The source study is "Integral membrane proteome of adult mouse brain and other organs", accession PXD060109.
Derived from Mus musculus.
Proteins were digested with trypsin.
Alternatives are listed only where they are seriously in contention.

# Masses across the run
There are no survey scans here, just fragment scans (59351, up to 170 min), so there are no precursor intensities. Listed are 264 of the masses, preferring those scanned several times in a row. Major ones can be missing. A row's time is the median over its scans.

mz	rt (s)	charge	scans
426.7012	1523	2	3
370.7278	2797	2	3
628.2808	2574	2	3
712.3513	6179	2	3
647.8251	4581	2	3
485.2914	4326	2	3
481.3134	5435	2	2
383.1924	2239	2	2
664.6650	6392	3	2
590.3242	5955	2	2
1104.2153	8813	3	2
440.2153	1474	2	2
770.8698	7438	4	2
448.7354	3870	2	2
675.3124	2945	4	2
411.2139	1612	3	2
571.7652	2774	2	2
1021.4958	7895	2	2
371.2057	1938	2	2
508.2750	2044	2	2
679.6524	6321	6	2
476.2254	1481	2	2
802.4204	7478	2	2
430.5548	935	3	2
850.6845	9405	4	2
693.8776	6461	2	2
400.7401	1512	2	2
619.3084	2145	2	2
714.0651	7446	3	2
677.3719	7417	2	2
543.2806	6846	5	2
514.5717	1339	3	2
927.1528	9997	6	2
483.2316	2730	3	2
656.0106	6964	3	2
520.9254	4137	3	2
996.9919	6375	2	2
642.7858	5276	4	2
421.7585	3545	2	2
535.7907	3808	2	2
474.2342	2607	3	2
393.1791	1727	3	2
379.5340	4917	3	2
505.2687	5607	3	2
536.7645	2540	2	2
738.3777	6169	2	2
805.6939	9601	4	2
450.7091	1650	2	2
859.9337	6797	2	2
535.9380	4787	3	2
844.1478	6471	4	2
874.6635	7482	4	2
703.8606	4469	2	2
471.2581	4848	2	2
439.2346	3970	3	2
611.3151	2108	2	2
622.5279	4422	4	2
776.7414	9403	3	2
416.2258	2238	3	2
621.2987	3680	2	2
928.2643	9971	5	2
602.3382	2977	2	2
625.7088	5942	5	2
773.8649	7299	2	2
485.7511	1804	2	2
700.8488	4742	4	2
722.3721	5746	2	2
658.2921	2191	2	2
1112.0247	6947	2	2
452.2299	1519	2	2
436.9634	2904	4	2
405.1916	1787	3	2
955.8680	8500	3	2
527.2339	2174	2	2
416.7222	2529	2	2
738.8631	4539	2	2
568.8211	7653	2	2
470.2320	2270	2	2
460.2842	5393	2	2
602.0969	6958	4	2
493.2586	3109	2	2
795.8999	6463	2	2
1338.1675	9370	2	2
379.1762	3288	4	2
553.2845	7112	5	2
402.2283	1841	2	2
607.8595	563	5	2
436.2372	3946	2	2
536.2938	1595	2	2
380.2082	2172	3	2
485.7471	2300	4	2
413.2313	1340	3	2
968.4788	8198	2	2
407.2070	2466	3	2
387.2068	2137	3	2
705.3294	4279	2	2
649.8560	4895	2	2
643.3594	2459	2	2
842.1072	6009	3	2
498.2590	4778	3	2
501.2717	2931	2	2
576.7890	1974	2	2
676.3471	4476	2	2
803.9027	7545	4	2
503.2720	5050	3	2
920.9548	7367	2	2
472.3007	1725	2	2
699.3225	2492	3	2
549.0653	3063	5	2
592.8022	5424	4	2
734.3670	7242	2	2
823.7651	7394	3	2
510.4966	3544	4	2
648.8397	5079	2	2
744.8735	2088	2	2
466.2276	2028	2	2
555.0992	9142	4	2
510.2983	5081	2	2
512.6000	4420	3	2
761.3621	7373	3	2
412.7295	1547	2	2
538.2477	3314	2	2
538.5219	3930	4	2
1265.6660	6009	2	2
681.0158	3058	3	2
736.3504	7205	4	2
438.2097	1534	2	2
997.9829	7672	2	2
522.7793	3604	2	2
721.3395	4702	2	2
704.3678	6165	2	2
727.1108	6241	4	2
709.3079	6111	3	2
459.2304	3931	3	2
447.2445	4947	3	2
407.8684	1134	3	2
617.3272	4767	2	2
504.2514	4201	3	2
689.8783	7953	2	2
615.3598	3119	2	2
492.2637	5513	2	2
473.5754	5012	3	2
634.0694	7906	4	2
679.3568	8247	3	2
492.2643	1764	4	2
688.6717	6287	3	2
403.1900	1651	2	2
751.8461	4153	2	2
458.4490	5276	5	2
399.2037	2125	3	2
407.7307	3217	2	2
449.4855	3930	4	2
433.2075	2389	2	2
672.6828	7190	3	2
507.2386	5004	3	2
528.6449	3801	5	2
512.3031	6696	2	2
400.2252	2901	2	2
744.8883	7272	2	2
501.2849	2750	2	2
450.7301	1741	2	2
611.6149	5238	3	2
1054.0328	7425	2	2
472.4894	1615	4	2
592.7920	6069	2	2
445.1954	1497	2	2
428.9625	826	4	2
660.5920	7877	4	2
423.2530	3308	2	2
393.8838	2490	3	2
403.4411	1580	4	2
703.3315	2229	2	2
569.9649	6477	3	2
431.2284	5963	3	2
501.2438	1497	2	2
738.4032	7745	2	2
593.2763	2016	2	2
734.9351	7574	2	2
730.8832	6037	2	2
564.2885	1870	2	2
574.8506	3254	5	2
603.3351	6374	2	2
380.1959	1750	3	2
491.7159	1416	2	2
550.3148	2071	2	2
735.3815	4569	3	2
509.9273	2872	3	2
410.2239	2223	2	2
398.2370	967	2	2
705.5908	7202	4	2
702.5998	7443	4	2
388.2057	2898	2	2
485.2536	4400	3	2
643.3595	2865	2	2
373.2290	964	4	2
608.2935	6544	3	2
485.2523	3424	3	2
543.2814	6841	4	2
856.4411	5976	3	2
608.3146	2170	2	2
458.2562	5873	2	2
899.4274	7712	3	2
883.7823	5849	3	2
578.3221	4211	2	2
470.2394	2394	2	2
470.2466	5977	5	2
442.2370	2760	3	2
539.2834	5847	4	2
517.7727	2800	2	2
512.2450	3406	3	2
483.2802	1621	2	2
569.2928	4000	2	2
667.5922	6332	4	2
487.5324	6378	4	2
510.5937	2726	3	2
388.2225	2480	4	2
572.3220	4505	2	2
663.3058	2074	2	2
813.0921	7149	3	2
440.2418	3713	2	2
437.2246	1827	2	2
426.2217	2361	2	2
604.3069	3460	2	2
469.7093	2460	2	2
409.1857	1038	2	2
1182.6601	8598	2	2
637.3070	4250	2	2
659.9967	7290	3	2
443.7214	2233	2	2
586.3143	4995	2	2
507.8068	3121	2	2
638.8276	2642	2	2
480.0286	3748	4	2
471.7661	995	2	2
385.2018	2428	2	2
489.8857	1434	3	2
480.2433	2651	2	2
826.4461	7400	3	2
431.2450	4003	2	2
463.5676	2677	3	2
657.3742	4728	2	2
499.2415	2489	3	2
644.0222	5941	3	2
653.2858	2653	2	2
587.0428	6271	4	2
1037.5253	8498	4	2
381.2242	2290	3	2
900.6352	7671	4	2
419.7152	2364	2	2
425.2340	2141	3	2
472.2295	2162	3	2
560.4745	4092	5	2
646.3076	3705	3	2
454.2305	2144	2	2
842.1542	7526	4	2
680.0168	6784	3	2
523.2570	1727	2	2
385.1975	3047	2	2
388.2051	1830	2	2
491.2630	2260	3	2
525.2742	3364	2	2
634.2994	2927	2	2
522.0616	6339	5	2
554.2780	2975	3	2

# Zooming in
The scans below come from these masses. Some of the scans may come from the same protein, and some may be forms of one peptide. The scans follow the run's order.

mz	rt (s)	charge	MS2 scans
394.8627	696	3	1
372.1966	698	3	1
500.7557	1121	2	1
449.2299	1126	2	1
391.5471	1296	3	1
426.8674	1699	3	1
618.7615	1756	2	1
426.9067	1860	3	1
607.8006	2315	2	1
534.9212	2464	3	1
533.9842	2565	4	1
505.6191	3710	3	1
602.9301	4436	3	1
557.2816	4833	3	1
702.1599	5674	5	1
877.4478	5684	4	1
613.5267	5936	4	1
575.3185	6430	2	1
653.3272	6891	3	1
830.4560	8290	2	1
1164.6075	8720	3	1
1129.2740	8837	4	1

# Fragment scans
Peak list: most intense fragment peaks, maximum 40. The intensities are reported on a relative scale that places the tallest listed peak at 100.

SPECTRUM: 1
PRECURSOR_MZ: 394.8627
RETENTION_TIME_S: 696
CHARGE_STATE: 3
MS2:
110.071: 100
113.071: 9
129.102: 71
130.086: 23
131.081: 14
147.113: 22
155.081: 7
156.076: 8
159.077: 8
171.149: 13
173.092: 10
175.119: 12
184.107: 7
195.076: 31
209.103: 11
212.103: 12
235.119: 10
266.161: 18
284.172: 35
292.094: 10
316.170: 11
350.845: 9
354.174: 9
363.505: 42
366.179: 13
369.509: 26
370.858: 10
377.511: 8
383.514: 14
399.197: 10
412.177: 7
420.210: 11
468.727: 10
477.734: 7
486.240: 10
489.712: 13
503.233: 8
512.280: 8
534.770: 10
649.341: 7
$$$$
Annotated peaks: 110.071 (Imm-H), 129.102 (y1-H2O), 284.172 (y2), 195.076 (b2-NH3), 130.086 (y1-NH3), 147.113 (y1), 266.161 (y2-H2O), 366.179 (internal HLD), 212.103 (b2), 316.170 (y5-H2O 2+), 209.103 (internal AH), 399.197 (y3), 534.770 (y9 2+), 486.240 (y8 2+), 503.233 (internal HHLD), 512.280 (y4), 477.734 (y8-NH3 2+), 184.107 (a2), 649.341 (y5)
Peptide matches:
1. NPNAHHLDHK	near certain, 99%
Protein: Copper-transporting ATPase 2 (Atp7b, Q64446)

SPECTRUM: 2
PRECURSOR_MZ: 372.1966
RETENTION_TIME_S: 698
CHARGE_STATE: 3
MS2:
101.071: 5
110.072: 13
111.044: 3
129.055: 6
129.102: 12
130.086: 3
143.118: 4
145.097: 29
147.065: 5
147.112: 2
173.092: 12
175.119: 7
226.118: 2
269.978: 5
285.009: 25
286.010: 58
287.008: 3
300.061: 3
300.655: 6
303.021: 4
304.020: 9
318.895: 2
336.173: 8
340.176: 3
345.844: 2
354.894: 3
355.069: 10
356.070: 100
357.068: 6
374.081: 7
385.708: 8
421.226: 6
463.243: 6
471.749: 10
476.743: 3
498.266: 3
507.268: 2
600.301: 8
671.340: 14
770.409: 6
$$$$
Annotated peaks: 145.097 (a2), 671.340 (y5), 110.072 (Imm-H), 173.092 (b2), 471.749 (y8 2+), 600.301 (y4), 385.708 (y6 2+), 336.173 (y5 2+), 175.119 (y1), 300.655 (y4 2+), 770.409 (y6), 421.226 (y7 2+), 463.243 (y3), 498.266 (y9-H2O 2+), 507.268 (y9 2+)
Peptide matches:
1. TATAVAHC[Carbamidomethyl]KR	near certain, 99%
Protein: Small ribosomal subunit protein uS9 (Rps16, P14131)

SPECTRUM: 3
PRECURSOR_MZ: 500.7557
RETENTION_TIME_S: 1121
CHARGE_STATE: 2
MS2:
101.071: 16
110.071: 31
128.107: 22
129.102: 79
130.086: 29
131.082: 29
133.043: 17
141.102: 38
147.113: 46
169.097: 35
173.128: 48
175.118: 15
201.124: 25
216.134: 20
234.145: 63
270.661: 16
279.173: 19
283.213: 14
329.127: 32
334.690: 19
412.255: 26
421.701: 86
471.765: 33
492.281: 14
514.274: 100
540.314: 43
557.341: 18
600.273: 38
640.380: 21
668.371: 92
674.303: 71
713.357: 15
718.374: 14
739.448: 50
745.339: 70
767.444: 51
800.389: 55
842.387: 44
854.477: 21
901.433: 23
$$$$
Annotated peaks: 129.102 (y1-H2O), 800.389 (y7), 173.128 (a2), 147.113 (y1), 600.273 (y5), 110.071 (Imm-H), 130.086 (y1-NH3), 201.124 (b2), 901.433 (y8), 713.357 (y6)
Peptide matches:
1. VTSLSDNHK	near certain, 99%
Protein: m-AAA protease-interacting protein 1, mitochondrial (Maip1, Q8BHE8)

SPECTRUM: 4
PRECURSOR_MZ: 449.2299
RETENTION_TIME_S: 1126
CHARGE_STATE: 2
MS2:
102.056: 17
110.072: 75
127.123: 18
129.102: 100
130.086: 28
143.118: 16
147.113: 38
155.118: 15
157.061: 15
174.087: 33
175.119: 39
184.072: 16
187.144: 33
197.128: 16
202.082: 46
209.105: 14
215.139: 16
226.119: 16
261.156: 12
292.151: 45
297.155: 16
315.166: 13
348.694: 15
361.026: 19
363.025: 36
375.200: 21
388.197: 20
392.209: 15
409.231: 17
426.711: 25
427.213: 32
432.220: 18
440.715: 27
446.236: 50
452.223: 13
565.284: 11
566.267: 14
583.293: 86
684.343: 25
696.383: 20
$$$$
Annotated peaks: 583.293 (y5), 110.072 (Imm-H), 446.236 (y4), 202.082 (b2), 292.151 (y5 2+), 175.119 (y1), 174.087 (a2), 440.715 (p-NH3 2+), 696.383 (y6), 297.155 (b3-H2O), 184.072 (b2-H2O), 348.694 (y6 2+), 392.209 (y7 2+), 566.267 (y5-NH3), 452.223 (b4), 315.166 (b3), 565.284 (y5-H2O)
Peptide matches:
1. NSIHVGDR	near certain, 99%
Protein: LIM domain kinase 1 (Limk1, P53668)

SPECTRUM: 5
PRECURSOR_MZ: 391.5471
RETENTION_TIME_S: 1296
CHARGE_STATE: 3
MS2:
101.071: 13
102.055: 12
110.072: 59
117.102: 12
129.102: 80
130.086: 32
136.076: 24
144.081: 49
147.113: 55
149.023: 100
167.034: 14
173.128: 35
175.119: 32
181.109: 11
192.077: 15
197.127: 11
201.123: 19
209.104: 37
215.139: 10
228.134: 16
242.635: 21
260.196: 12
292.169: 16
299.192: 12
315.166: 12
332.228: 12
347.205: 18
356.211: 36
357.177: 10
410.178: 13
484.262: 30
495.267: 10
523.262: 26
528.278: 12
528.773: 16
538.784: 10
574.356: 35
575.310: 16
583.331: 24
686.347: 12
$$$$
Annotated peaks: 129.102 (y1-H2O), 147.113 (y1), 130.086 (y1-NH3), 528.773 (y9-NH3 2+), 228.134 (b2), 575.310 (y5), 101.071 (Imm-Q), 102.055 (Imm-E), 332.228 (y3), 528.278 (y9-H2O 2+), 686.347 (y6-NH3), 357.177 (b3)
Peptide matches:
1. VQELQNEGKK	near certain, 99%
Protein: Copper-transporting ATPase 2 (Atp7b, Q64446)

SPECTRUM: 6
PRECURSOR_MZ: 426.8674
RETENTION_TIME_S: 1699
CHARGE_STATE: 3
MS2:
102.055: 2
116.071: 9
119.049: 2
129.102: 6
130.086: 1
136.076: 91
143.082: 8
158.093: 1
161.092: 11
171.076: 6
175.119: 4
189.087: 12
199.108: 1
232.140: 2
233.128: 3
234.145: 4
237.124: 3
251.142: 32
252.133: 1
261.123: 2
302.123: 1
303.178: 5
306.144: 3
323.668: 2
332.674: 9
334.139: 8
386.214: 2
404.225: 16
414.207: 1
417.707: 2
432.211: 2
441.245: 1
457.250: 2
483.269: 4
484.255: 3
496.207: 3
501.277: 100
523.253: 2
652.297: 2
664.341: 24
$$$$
Annotated peaks: none
Peptide matches: unidentified

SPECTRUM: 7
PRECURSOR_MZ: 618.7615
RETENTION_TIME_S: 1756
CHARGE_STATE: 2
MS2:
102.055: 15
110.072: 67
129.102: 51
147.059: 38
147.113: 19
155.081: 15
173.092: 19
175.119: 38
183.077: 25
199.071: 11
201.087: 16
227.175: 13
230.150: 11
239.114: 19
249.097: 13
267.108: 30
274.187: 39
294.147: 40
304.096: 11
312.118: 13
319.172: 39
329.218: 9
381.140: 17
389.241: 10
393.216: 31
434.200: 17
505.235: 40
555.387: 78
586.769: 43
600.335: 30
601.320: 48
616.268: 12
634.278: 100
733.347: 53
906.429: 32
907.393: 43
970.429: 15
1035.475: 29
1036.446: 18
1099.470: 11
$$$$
Annotated peaks: 634.278 (y6), 733.347 (y7), 907.393 (y8), 505.235 (y5), 319.172 (y3), 175.119 (y1), 183.077 (b2-H2O), 173.092 (a2), 1036.446 (y9), 434.200 (y4), 201.087 (b2), 102.055 (a1), 312.118 (b3-H2O), 616.268 (y6-H2O)
Peptide matches:
1. EAEC[Propionamide]VEADSGR	very likely, 90%
Protein: Keratin, type II cuticular Hb5 (Krt85, Q9Z2T6) (or a close relative), a common contaminant

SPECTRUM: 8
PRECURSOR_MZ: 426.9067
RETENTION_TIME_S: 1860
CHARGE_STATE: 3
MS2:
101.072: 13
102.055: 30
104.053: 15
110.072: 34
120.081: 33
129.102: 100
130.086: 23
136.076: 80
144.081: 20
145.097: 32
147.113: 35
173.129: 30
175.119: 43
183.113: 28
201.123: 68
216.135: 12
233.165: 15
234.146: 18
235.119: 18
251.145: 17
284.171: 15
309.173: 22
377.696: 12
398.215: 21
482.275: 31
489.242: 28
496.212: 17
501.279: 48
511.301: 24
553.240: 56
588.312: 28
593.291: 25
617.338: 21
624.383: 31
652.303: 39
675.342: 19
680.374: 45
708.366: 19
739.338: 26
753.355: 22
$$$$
Annotated peaks: 129.102 (y1-H2O), 201.123 (b2), 147.113 (y1), 110.072 (Imm-H), 482.275 (y4), 173.129 (a2), 102.055 (Imm-E), 183.113 (b2-H2O), 130.086 (y1-NH3), 708.366 (y6)
Peptide matches:
1. LSKLEPEPHTK	very likely, 90%
Protein: Syntaxin-18 (Stx18, Q8VDS8)

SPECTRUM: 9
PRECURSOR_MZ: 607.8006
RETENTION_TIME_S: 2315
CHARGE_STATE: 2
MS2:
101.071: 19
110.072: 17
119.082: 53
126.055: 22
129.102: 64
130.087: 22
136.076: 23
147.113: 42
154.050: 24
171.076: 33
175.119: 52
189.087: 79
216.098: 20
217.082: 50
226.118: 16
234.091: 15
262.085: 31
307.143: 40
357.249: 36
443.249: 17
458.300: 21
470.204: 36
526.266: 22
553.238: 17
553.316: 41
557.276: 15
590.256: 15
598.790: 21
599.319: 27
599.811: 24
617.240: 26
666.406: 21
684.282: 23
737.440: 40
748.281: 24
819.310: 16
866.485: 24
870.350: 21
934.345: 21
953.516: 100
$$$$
Annotated peaks: 953.516 (y8), 175.119 (y1), 553.316 (y4), 737.440 (y6), 262.085 (b2), 866.485 (y7), 666.406 (y5), 598.790 (p-H2O 2+), 101.071 (Imm-Q), 110.072 (Imm-H), 234.091 (a2), 557.276 (y9 2+)
Peptide matches:
1. TC[Carbamidomethyl]SEAIHQLR	near certain, 99%
Protein: Syntaxin-18 (Stx18, Q8VDS8)
Looks chimeric with: SENKNEGQDAMM[Oxidation]YC[Carbamidomethyl]K/3 at m/z 607.58, with 147.113 (y1), 217.082 (b2), 307.143 (y2), 470.204 (y3), 617.240 (y4), 748.281 (y5), 934.345 (y7)

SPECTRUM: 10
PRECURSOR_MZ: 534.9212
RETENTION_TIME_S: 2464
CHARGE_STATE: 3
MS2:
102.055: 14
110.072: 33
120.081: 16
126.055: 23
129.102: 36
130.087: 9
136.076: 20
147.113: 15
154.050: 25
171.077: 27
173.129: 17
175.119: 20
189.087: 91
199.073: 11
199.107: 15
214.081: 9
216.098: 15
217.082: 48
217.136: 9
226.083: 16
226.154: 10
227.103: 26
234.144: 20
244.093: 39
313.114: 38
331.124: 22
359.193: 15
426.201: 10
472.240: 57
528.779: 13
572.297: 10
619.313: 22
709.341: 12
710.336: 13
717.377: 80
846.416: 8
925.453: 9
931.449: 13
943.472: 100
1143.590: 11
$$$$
Annotated peaks: 943.472 (y8), 189.087 (a2), 717.377 (y6), 472.240 (y8 2+), 217.082 (b2), 244.093 (internal EN), 313.114 (b3-H2O), 129.102 (y1-H2O), 227.103 (internal PE), 331.124 (b3), 234.144 (y2), 226.083 (internal EN-H2O), 359.193 (y6 2+), 147.113 (y1), 216.098 (internal EN-CO), 199.107 (internal PE-CO), 102.055 (Imm-E), 528.779 (y9 2+), 710.336 (internal PEPKEE), 1143.590 (y10), 199.073 (b2-H2O), 226.154 (internal PK), 572.297 (y10 2+), 130.087 (y1-NH3), 925.453 (y8-H2O), 846.416 (y7)
Peptide matches:
1. SENESLPEPKEESK	near certain, 99%
Protein: MICOS complex subunit Mic27 (Apool, Q78IK4)

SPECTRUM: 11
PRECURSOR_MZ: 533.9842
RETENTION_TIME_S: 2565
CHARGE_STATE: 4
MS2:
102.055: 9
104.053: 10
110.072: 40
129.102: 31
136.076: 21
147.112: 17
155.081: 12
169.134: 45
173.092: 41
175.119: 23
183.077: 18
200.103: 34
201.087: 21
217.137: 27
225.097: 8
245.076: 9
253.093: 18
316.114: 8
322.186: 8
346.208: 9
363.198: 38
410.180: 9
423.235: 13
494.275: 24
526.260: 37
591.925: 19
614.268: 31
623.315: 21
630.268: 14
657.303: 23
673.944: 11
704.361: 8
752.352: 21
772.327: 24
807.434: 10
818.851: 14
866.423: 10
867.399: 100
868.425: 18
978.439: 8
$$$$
Annotated peaks: 110.072 (Imm-H), 363.198 (y3), 526.260 (y4), 614.268 (y10 2+), 217.137 (a2), 772.327 (y6), 657.303 (y5), 175.119 (y1), 136.076 (Imm-Y), 591.925 (y15 3+), 630.268 (y16 3+), 818.851 (y14 2+), 673.944 (y17 3+), 104.053 (Imm-M), 410.180 (internal HGQS)
Peptide matches:
1. LMDHGQSHPDDKDMYSTR	near certain, 99%
Protein: MICOS complex subunit Mic27 (Apool, Q78IK4)

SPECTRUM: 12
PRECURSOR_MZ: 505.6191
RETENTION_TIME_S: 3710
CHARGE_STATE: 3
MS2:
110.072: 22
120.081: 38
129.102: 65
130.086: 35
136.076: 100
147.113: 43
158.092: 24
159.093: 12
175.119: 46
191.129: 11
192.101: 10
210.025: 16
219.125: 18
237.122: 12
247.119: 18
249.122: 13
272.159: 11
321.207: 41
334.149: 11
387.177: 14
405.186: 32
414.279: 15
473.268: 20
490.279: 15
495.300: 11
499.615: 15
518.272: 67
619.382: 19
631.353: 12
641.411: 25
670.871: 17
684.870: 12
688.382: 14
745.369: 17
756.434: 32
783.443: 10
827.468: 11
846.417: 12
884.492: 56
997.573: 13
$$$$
Annotated peaks: 518.272 (y4), 129.102 (y1-H2O), 884.492 (b7), 147.113 (y1), 130.086 (y1-NH3), 756.434 (b6), 490.279 (b8-H2O 2+), 499.615 (p-H2O 3+), 997.573 (b8), 684.870 (b11 2+)
Peptide matches:
1. LQEKEKQIEELK	very likely, 90%
Protein: Myocardin-related transcription factor B (Mrtfb, P59759)

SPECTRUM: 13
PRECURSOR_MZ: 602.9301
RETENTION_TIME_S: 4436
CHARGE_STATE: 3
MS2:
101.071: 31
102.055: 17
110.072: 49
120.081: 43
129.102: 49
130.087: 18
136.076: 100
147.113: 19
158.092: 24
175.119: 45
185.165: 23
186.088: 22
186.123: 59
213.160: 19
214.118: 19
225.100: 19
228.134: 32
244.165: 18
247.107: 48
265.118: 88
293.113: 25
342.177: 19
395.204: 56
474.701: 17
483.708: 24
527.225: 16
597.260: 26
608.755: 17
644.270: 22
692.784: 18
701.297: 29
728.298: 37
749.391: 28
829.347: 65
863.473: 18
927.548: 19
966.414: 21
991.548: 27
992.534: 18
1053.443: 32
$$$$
Annotated peaks: 136.076 (Imm-Y), 265.118 (a2), 829.347 (y7), 395.204 (y3), 110.072 (Imm-H), 247.107 (y4-NH3 2+), 175.119 (y1), 728.298 (y6), 1053.443 (y9), 228.134 (internal IN), 701.297 (y12 2+), 597.260 (y5), 293.113 (b2), 483.708 (y8 2+), 158.092 (y1-NH3), 186.088 (internal NA), 644.270 (y11 2+), 966.414 (y8), 225.100 (internal SH), 692.784 (y12-NH3 2+), 608.755 (y10 2+), 474.701 (y8-H2O 2+), 102.055 (a1), 527.225 (y9 2+)
Peptide matches:
1. EYINAYSHTMSDYGR	near certain, 99%
Protein: Syntaxin-18 (Stx18, Q8VDS8)

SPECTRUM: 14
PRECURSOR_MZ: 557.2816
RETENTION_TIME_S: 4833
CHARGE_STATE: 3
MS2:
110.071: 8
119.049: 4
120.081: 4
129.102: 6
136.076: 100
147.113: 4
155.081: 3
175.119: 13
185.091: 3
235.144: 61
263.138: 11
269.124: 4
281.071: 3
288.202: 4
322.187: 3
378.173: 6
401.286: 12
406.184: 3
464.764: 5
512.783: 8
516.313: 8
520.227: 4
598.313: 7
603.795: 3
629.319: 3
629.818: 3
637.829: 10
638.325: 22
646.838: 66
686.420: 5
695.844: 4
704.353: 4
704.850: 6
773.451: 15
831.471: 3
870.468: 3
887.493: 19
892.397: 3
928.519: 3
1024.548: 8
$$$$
Annotated peaks: 136.076 (Imm-Y), 646.838 (y12 2+), 235.144 (a2), 638.325 (y12-NH3 2+), 887.493 (y8), 773.451 (y7), 175.119 (y1), 401.286 (y3), 263.138 (b2), 637.829 (y12-H2O 2+), 110.071 (Imm-H), 516.313 (y4), 1024.548 (y9), 512.783 (y9 2+), 598.313 (y11 2+), 704.850 (y13 2+ isotope), 686.420 (y6), 704.353 (y13 2+), 695.844 (y13-NH3 2+), 269.124 (internal PGN), 520.227 (internal PGNHN), 288.202 (y2), 406.184 (internal PGNH), 155.081 (internal PG), 870.468 (y8-NH3)
Peptide matches:
1. YVDPGNHNSGIDLLR	near certain, 99%
Protein: Claudin domain-containing protein 1 (Cldnd1, Q9CQX5)

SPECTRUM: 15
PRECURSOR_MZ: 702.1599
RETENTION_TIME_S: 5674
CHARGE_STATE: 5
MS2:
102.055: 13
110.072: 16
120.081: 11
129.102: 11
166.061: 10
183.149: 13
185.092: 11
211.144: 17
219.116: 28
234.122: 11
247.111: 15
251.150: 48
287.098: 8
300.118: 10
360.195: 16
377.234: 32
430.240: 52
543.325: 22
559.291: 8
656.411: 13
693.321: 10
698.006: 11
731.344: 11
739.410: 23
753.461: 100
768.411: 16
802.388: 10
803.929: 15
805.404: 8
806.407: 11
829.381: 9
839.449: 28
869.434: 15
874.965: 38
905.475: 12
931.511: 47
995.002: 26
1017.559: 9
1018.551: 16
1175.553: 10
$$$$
Annotated peaks: 753.461 (y7), 430.240 (y4), 251.150 (b2), 377.234 (y7 2+), 543.325 (y5), 211.144 (internal PL), 110.072 (Imm-H), 656.411 (y6), 183.149 (internal PL-CO), 102.055 (Imm-E), 185.092 (internal SP), 698.006 (b21 3+), 120.081 (Imm-F), 559.291 (b11 2+)
Peptide matches:
1. LHSAVLGQSHSPPVAADHTEGPFSETTPLLPGTR	toss-up, 60%
Protein: V-type proton ATPase subunit a (Tcirg1, Q9JHF5), if the peptide is right

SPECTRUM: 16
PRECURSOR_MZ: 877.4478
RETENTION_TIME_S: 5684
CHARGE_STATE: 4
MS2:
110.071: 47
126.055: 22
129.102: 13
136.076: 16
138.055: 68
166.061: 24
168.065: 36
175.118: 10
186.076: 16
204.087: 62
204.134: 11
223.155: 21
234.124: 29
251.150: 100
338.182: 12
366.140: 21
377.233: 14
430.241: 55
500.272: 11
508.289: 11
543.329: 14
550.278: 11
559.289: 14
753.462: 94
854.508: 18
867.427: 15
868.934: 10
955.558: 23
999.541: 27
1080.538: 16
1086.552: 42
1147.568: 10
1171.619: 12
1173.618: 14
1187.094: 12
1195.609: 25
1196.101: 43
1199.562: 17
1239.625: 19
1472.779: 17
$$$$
Annotated peaks: 251.150 (b2), 753.462 (y7), 430.241 (y4), 110.071 (Imm-H), 1196.101 (y23 2+ isotope), 1195.609 (y23 2+), 955.558 (y9), 223.155 (a2), 854.508 (y8), 1472.779 (y14), 559.289 (b11 2+), 543.329 (y5), 377.233 (y7 2+), 338.182 (b3), 1187.094 (y23-NH3 2+), 1171.619 (y11), 508.289 (b5), 550.278 (b11-H2O 2+), 175.118 (y1)
Peptide matches:
1. LHSAVLGQSHSPPVAADHTEGPFSETTPLLPGTR	very likely, 90%
Protein: V-type proton ATPase subunit a (Tcirg1, Q9JHF5)

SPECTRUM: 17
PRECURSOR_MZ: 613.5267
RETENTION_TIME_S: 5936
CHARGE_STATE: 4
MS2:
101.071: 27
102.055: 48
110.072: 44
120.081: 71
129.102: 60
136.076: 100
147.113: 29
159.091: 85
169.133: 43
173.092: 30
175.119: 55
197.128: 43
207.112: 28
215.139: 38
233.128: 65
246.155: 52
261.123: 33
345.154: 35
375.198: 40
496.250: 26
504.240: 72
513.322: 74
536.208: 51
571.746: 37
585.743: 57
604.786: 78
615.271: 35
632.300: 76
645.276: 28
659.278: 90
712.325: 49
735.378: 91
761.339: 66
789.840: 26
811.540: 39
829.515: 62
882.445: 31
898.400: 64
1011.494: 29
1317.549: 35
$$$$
Annotated peaks: 136.076 (Imm-Y), 659.278 (b10 2+), 632.300 (y5), 504.240 (y4), 120.081 (Imm-F), 761.339 (y6), 233.128 (internal PY-CO), 585.743 (b9 2+), 175.119 (y1), 246.155 (y2), 536.208 (b8 2+), 102.055 (Imm-E), 110.072 (Imm-H), 197.128 (b2-H2O), 375.198 (y3), 215.139 (b2), 615.271 (y5-NH3), 1317.549 (b10), 261.123 (internal PY), 101.071 (Imm-Q)
Peptide matches:
1. ITDC[Carbamidomethyl]FHC[Carbamidomethyl]HVFPYLEQEEAR	near certain, 99%
Protein: V-type proton ATPase subunit a (Tcirg1, Q9JHF5)

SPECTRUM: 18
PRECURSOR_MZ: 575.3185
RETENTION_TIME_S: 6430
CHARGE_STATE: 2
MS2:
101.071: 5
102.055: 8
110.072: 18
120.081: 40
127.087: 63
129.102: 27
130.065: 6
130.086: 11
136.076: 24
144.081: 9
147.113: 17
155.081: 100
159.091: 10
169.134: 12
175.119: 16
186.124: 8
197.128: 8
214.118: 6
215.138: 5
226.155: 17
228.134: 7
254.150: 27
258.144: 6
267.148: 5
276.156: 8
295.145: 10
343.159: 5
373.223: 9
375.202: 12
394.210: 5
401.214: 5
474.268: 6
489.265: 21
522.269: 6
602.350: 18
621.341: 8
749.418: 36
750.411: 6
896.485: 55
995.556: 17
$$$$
Annotated peaks: 155.081 (b2), 127.087 (a2), 896.485 (y7), 120.081 (Imm-F), 749.418 (y6), 129.102 (y1-H2O), 254.150 (b3), 489.265 (y4), 602.350 (y5), 226.155 (a3), 995.556 (y8), 147.113 (y1), 375.202 (internal FIN), 169.134 (internal PV-CO), 130.086 (y1-NH3), 295.145 (internal FF), 373.223 (a4), 197.128 (internal PV), 276.156 (y2), 102.055 (Imm-E), 186.124 (internal NV-CO), 228.134 (internal IN), 258.144 (y2-H2O), 214.118 (internal NV), 474.268 (internal FINV), 522.269 (internal FFIN), 343.159 (internal NVE), 394.210 (internal VFF), 267.148 (internal FF-CO), 401.214 (b4)
Peptide matches:
1. GPVFFINVEK	near certain, 99%
Protein: Platelet-activating factor acetylhydrolase 2, cytoplasmic (Pafah2, Q8VDG7)

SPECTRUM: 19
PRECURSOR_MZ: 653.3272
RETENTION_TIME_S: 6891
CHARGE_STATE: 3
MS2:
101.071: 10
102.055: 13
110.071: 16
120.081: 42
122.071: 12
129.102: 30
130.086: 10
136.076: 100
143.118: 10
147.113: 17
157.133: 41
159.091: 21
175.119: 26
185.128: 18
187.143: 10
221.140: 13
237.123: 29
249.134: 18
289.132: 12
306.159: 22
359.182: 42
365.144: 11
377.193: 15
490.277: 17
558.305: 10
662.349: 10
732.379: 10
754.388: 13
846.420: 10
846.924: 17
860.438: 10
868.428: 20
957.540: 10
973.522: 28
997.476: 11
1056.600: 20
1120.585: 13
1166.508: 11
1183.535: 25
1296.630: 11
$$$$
Annotated peaks: none
Peptide matches: no peptide assigned

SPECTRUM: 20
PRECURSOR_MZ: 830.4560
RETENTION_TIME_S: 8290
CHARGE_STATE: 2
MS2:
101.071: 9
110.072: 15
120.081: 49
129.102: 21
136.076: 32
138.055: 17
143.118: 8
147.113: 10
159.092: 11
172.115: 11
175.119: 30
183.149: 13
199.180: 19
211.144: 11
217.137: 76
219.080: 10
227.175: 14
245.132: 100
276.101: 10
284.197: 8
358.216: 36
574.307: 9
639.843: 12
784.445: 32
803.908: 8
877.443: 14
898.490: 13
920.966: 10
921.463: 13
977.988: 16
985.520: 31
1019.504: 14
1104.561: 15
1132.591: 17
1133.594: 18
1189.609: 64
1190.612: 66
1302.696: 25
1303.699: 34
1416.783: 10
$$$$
Annotated peaks: 245.132 (b2), 217.137 (a2), 1190.612 (y10 isotope), 1189.609 (y10), 120.081 (Imm-F), 358.216 (b3), 1303.699 (y11 isotope), 784.445 (y6), 985.520 (y8), 175.119 (y1), 1302.696 (y11), 199.180 (internal II-CO), 1133.594 (y9 isotope), 1132.591 (y9), 227.175 (internal II), 898.490 (y7), 183.149 (internal PI-CO), 159.092 (Imm-W), 211.144 (internal PI), 574.307 (y4), 284.197 (internal ILG)
Peptide matches:
1. MIILGFSNPINWVR	near certain, 99%
Protein: m-AAA protease-interacting protein 1, mitochondrial (Maip1, Q8BHE8)

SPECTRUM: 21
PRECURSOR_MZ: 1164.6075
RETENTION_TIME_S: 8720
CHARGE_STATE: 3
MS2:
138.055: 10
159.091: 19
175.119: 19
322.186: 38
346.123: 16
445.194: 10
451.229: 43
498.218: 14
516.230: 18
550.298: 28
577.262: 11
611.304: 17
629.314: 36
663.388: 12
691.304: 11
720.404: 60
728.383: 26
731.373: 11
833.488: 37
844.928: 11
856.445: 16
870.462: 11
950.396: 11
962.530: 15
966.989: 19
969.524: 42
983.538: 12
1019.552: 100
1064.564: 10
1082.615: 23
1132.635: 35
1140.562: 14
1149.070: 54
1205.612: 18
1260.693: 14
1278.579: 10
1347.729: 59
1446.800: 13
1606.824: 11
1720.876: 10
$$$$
Annotated peaks: 1019.552 (y9), 720.404 (y6), 1347.729 (y12), 1149.070 (y21 2+), 451.229 (y3), 969.524 (b9), 322.186 (y2), 833.488 (y7), 629.314 (b6), 1132.635 (y10), 550.298 (y4), 728.383 (b7), 1082.615 (b10), 175.119 (y1), 516.230 (b5), 1205.612 (y22 2+), 611.304 (b6-H2O), 856.445 (b8), 346.123 (b3), 962.530 (y8), 498.218 (b5-H2O), 1140.562 (y21-NH3 2+), 1260.693 (y11), 1446.800 (y13), 663.388 (y5), 1606.824 (y14), 577.262 (internal PTGSAY), 1720.876 (y15), 445.194 (b4)
Peptide matches:
1. SEEVALVQLLLPTGSAYNC[Carbamidomethyl]VSQLGELGLVEFR	near certain, 99%
Protein: V-type proton ATPase subunit a (Tcirg1, Q9JHF5)

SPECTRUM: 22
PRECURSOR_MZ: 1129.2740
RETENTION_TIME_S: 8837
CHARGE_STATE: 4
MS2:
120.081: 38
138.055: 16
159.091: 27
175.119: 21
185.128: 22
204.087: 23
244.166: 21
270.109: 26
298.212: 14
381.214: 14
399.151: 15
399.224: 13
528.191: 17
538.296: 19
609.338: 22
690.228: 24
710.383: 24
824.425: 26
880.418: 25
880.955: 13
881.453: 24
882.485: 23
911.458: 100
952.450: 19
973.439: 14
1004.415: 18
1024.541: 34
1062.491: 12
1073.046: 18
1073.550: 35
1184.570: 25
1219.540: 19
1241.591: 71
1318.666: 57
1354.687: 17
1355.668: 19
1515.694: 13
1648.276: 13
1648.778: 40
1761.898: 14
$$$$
Annotated peaks: 911.458 (y8), 1241.591 (y11), 1648.778 (y28 2+ isotope), 120.081 (Imm-F), 1024.541 (y9), 824.425 (y7), 270.109 (internal PGD), 1184.570 (y10), 710.383 (y6), 609.338 (y5), 185.128 (internal AI), 175.119 (y1), 952.450 (y16 2+), 538.296 (y4), 528.191 (internal PGDEE), 1354.687 (y12), 399.151 (internal PGDE), 1648.276 (y28 2+), 1062.491 (y18-H2O 2+)
Peptide matches:
1. AGSPGDEETEFVPSEIFMHQAIHTIEFC[Carbamidomethyl]LGC[Carbamidomethyl]ISNTASYLR	very likely, 90%
Protein: V-type proton ATPase subunit a (Tcirg1, Q9JHF5)

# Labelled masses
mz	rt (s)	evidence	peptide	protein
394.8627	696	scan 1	NPNAHHLDHK	Atp7b
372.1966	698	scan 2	TATAVAHC[Carbamidomethyl]KR	Rps16
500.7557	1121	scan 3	VTSLSDNHK	Maip1
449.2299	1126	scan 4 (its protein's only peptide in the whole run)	NSIHVGDR	Limk1 (rests on one peptide)
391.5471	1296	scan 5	VQELQNEGKK	Atp7b
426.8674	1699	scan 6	unlabelled	-
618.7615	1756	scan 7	EAEC[Propionamide]VEADSGR	Krt85 (or a close relative), a contaminant
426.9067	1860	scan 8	LSKLEPEPHTK	Stx18
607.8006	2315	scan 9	TC[Carbamidomethyl]SEAIHQLR	Stx18
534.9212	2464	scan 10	SENESLPEPKEESK	Apool
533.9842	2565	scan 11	LMDHGQSHPDDKDMYSTR	Apool
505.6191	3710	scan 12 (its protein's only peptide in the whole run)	LQEKEKQIEELK	Mrtfb (rests on one peptide)
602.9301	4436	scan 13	EYINAYSHTMSDYGR	Stx18
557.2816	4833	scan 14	YVDPGNHNSGIDLLR	Cldnd1
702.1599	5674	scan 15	LHSAVLGQSHSPPVAADHTEGPFSETTPLLPGTR (uncertain)	Tcirg1, if the peptide is right
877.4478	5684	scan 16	LHSAVLGQSHSPPVAADHTEGPFSETTPLLPGTR	Tcirg1
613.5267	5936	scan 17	ITDC[Carbamidomethyl]FHC[Carbamidomethyl]HVFPYLEQEEAR	Tcirg1
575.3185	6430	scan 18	GPVFFINVEK	Pafah2
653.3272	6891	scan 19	unlabelled	-
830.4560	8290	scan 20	MIILGFSNPINWVR	Maip1
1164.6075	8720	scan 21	SEEVALVQLLLPTGSAYNC[Carbamidomethyl]VSQLGELGLVEFR	Tcirg1
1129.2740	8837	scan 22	AGSPGDEETEFVPSEIFMHQAIHTIEFC[Carbamidomethyl]LGC[Carbamidomethyl]ISNTASYLR	Tcirg1

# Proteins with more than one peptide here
- Scans 1 and 5: 2 peptides of Copper-transporting ATPase 2 (Atp7b, Q64446). These scans cover residues 637-646 and 1249-1258 of its 1462 residues.
- Scans 3 and 20: 2 peptides of m-AAA protease-interacting protein 1, mitochondrial (Maip1, Q8BHE8). These scans cover residues 110-123 and 183-191 of its 291 residues.
- Scans 8, 9 and 13: 3 peptides of Syntaxin-18 (Stx18, Q8VDS8). These scans cover residues 73-87, 106-115 and 166-176 of its 334 residues.
- Scans 10 and 11: 2 peptides of MICOS complex subunit Mic27 (Apool, Q78IK4). These scans cover residues 187-200 and 247-264 of its 265 residues.
- Scans 16, 17, 21 and 22: 4 peptides of V-type proton ATPase subunit a (Tcirg1, Q9JHF5). These scans cover residues 7-38, 127-160, 236-254 and 701-740 of its 834 residues. Scan 15 may belong here too.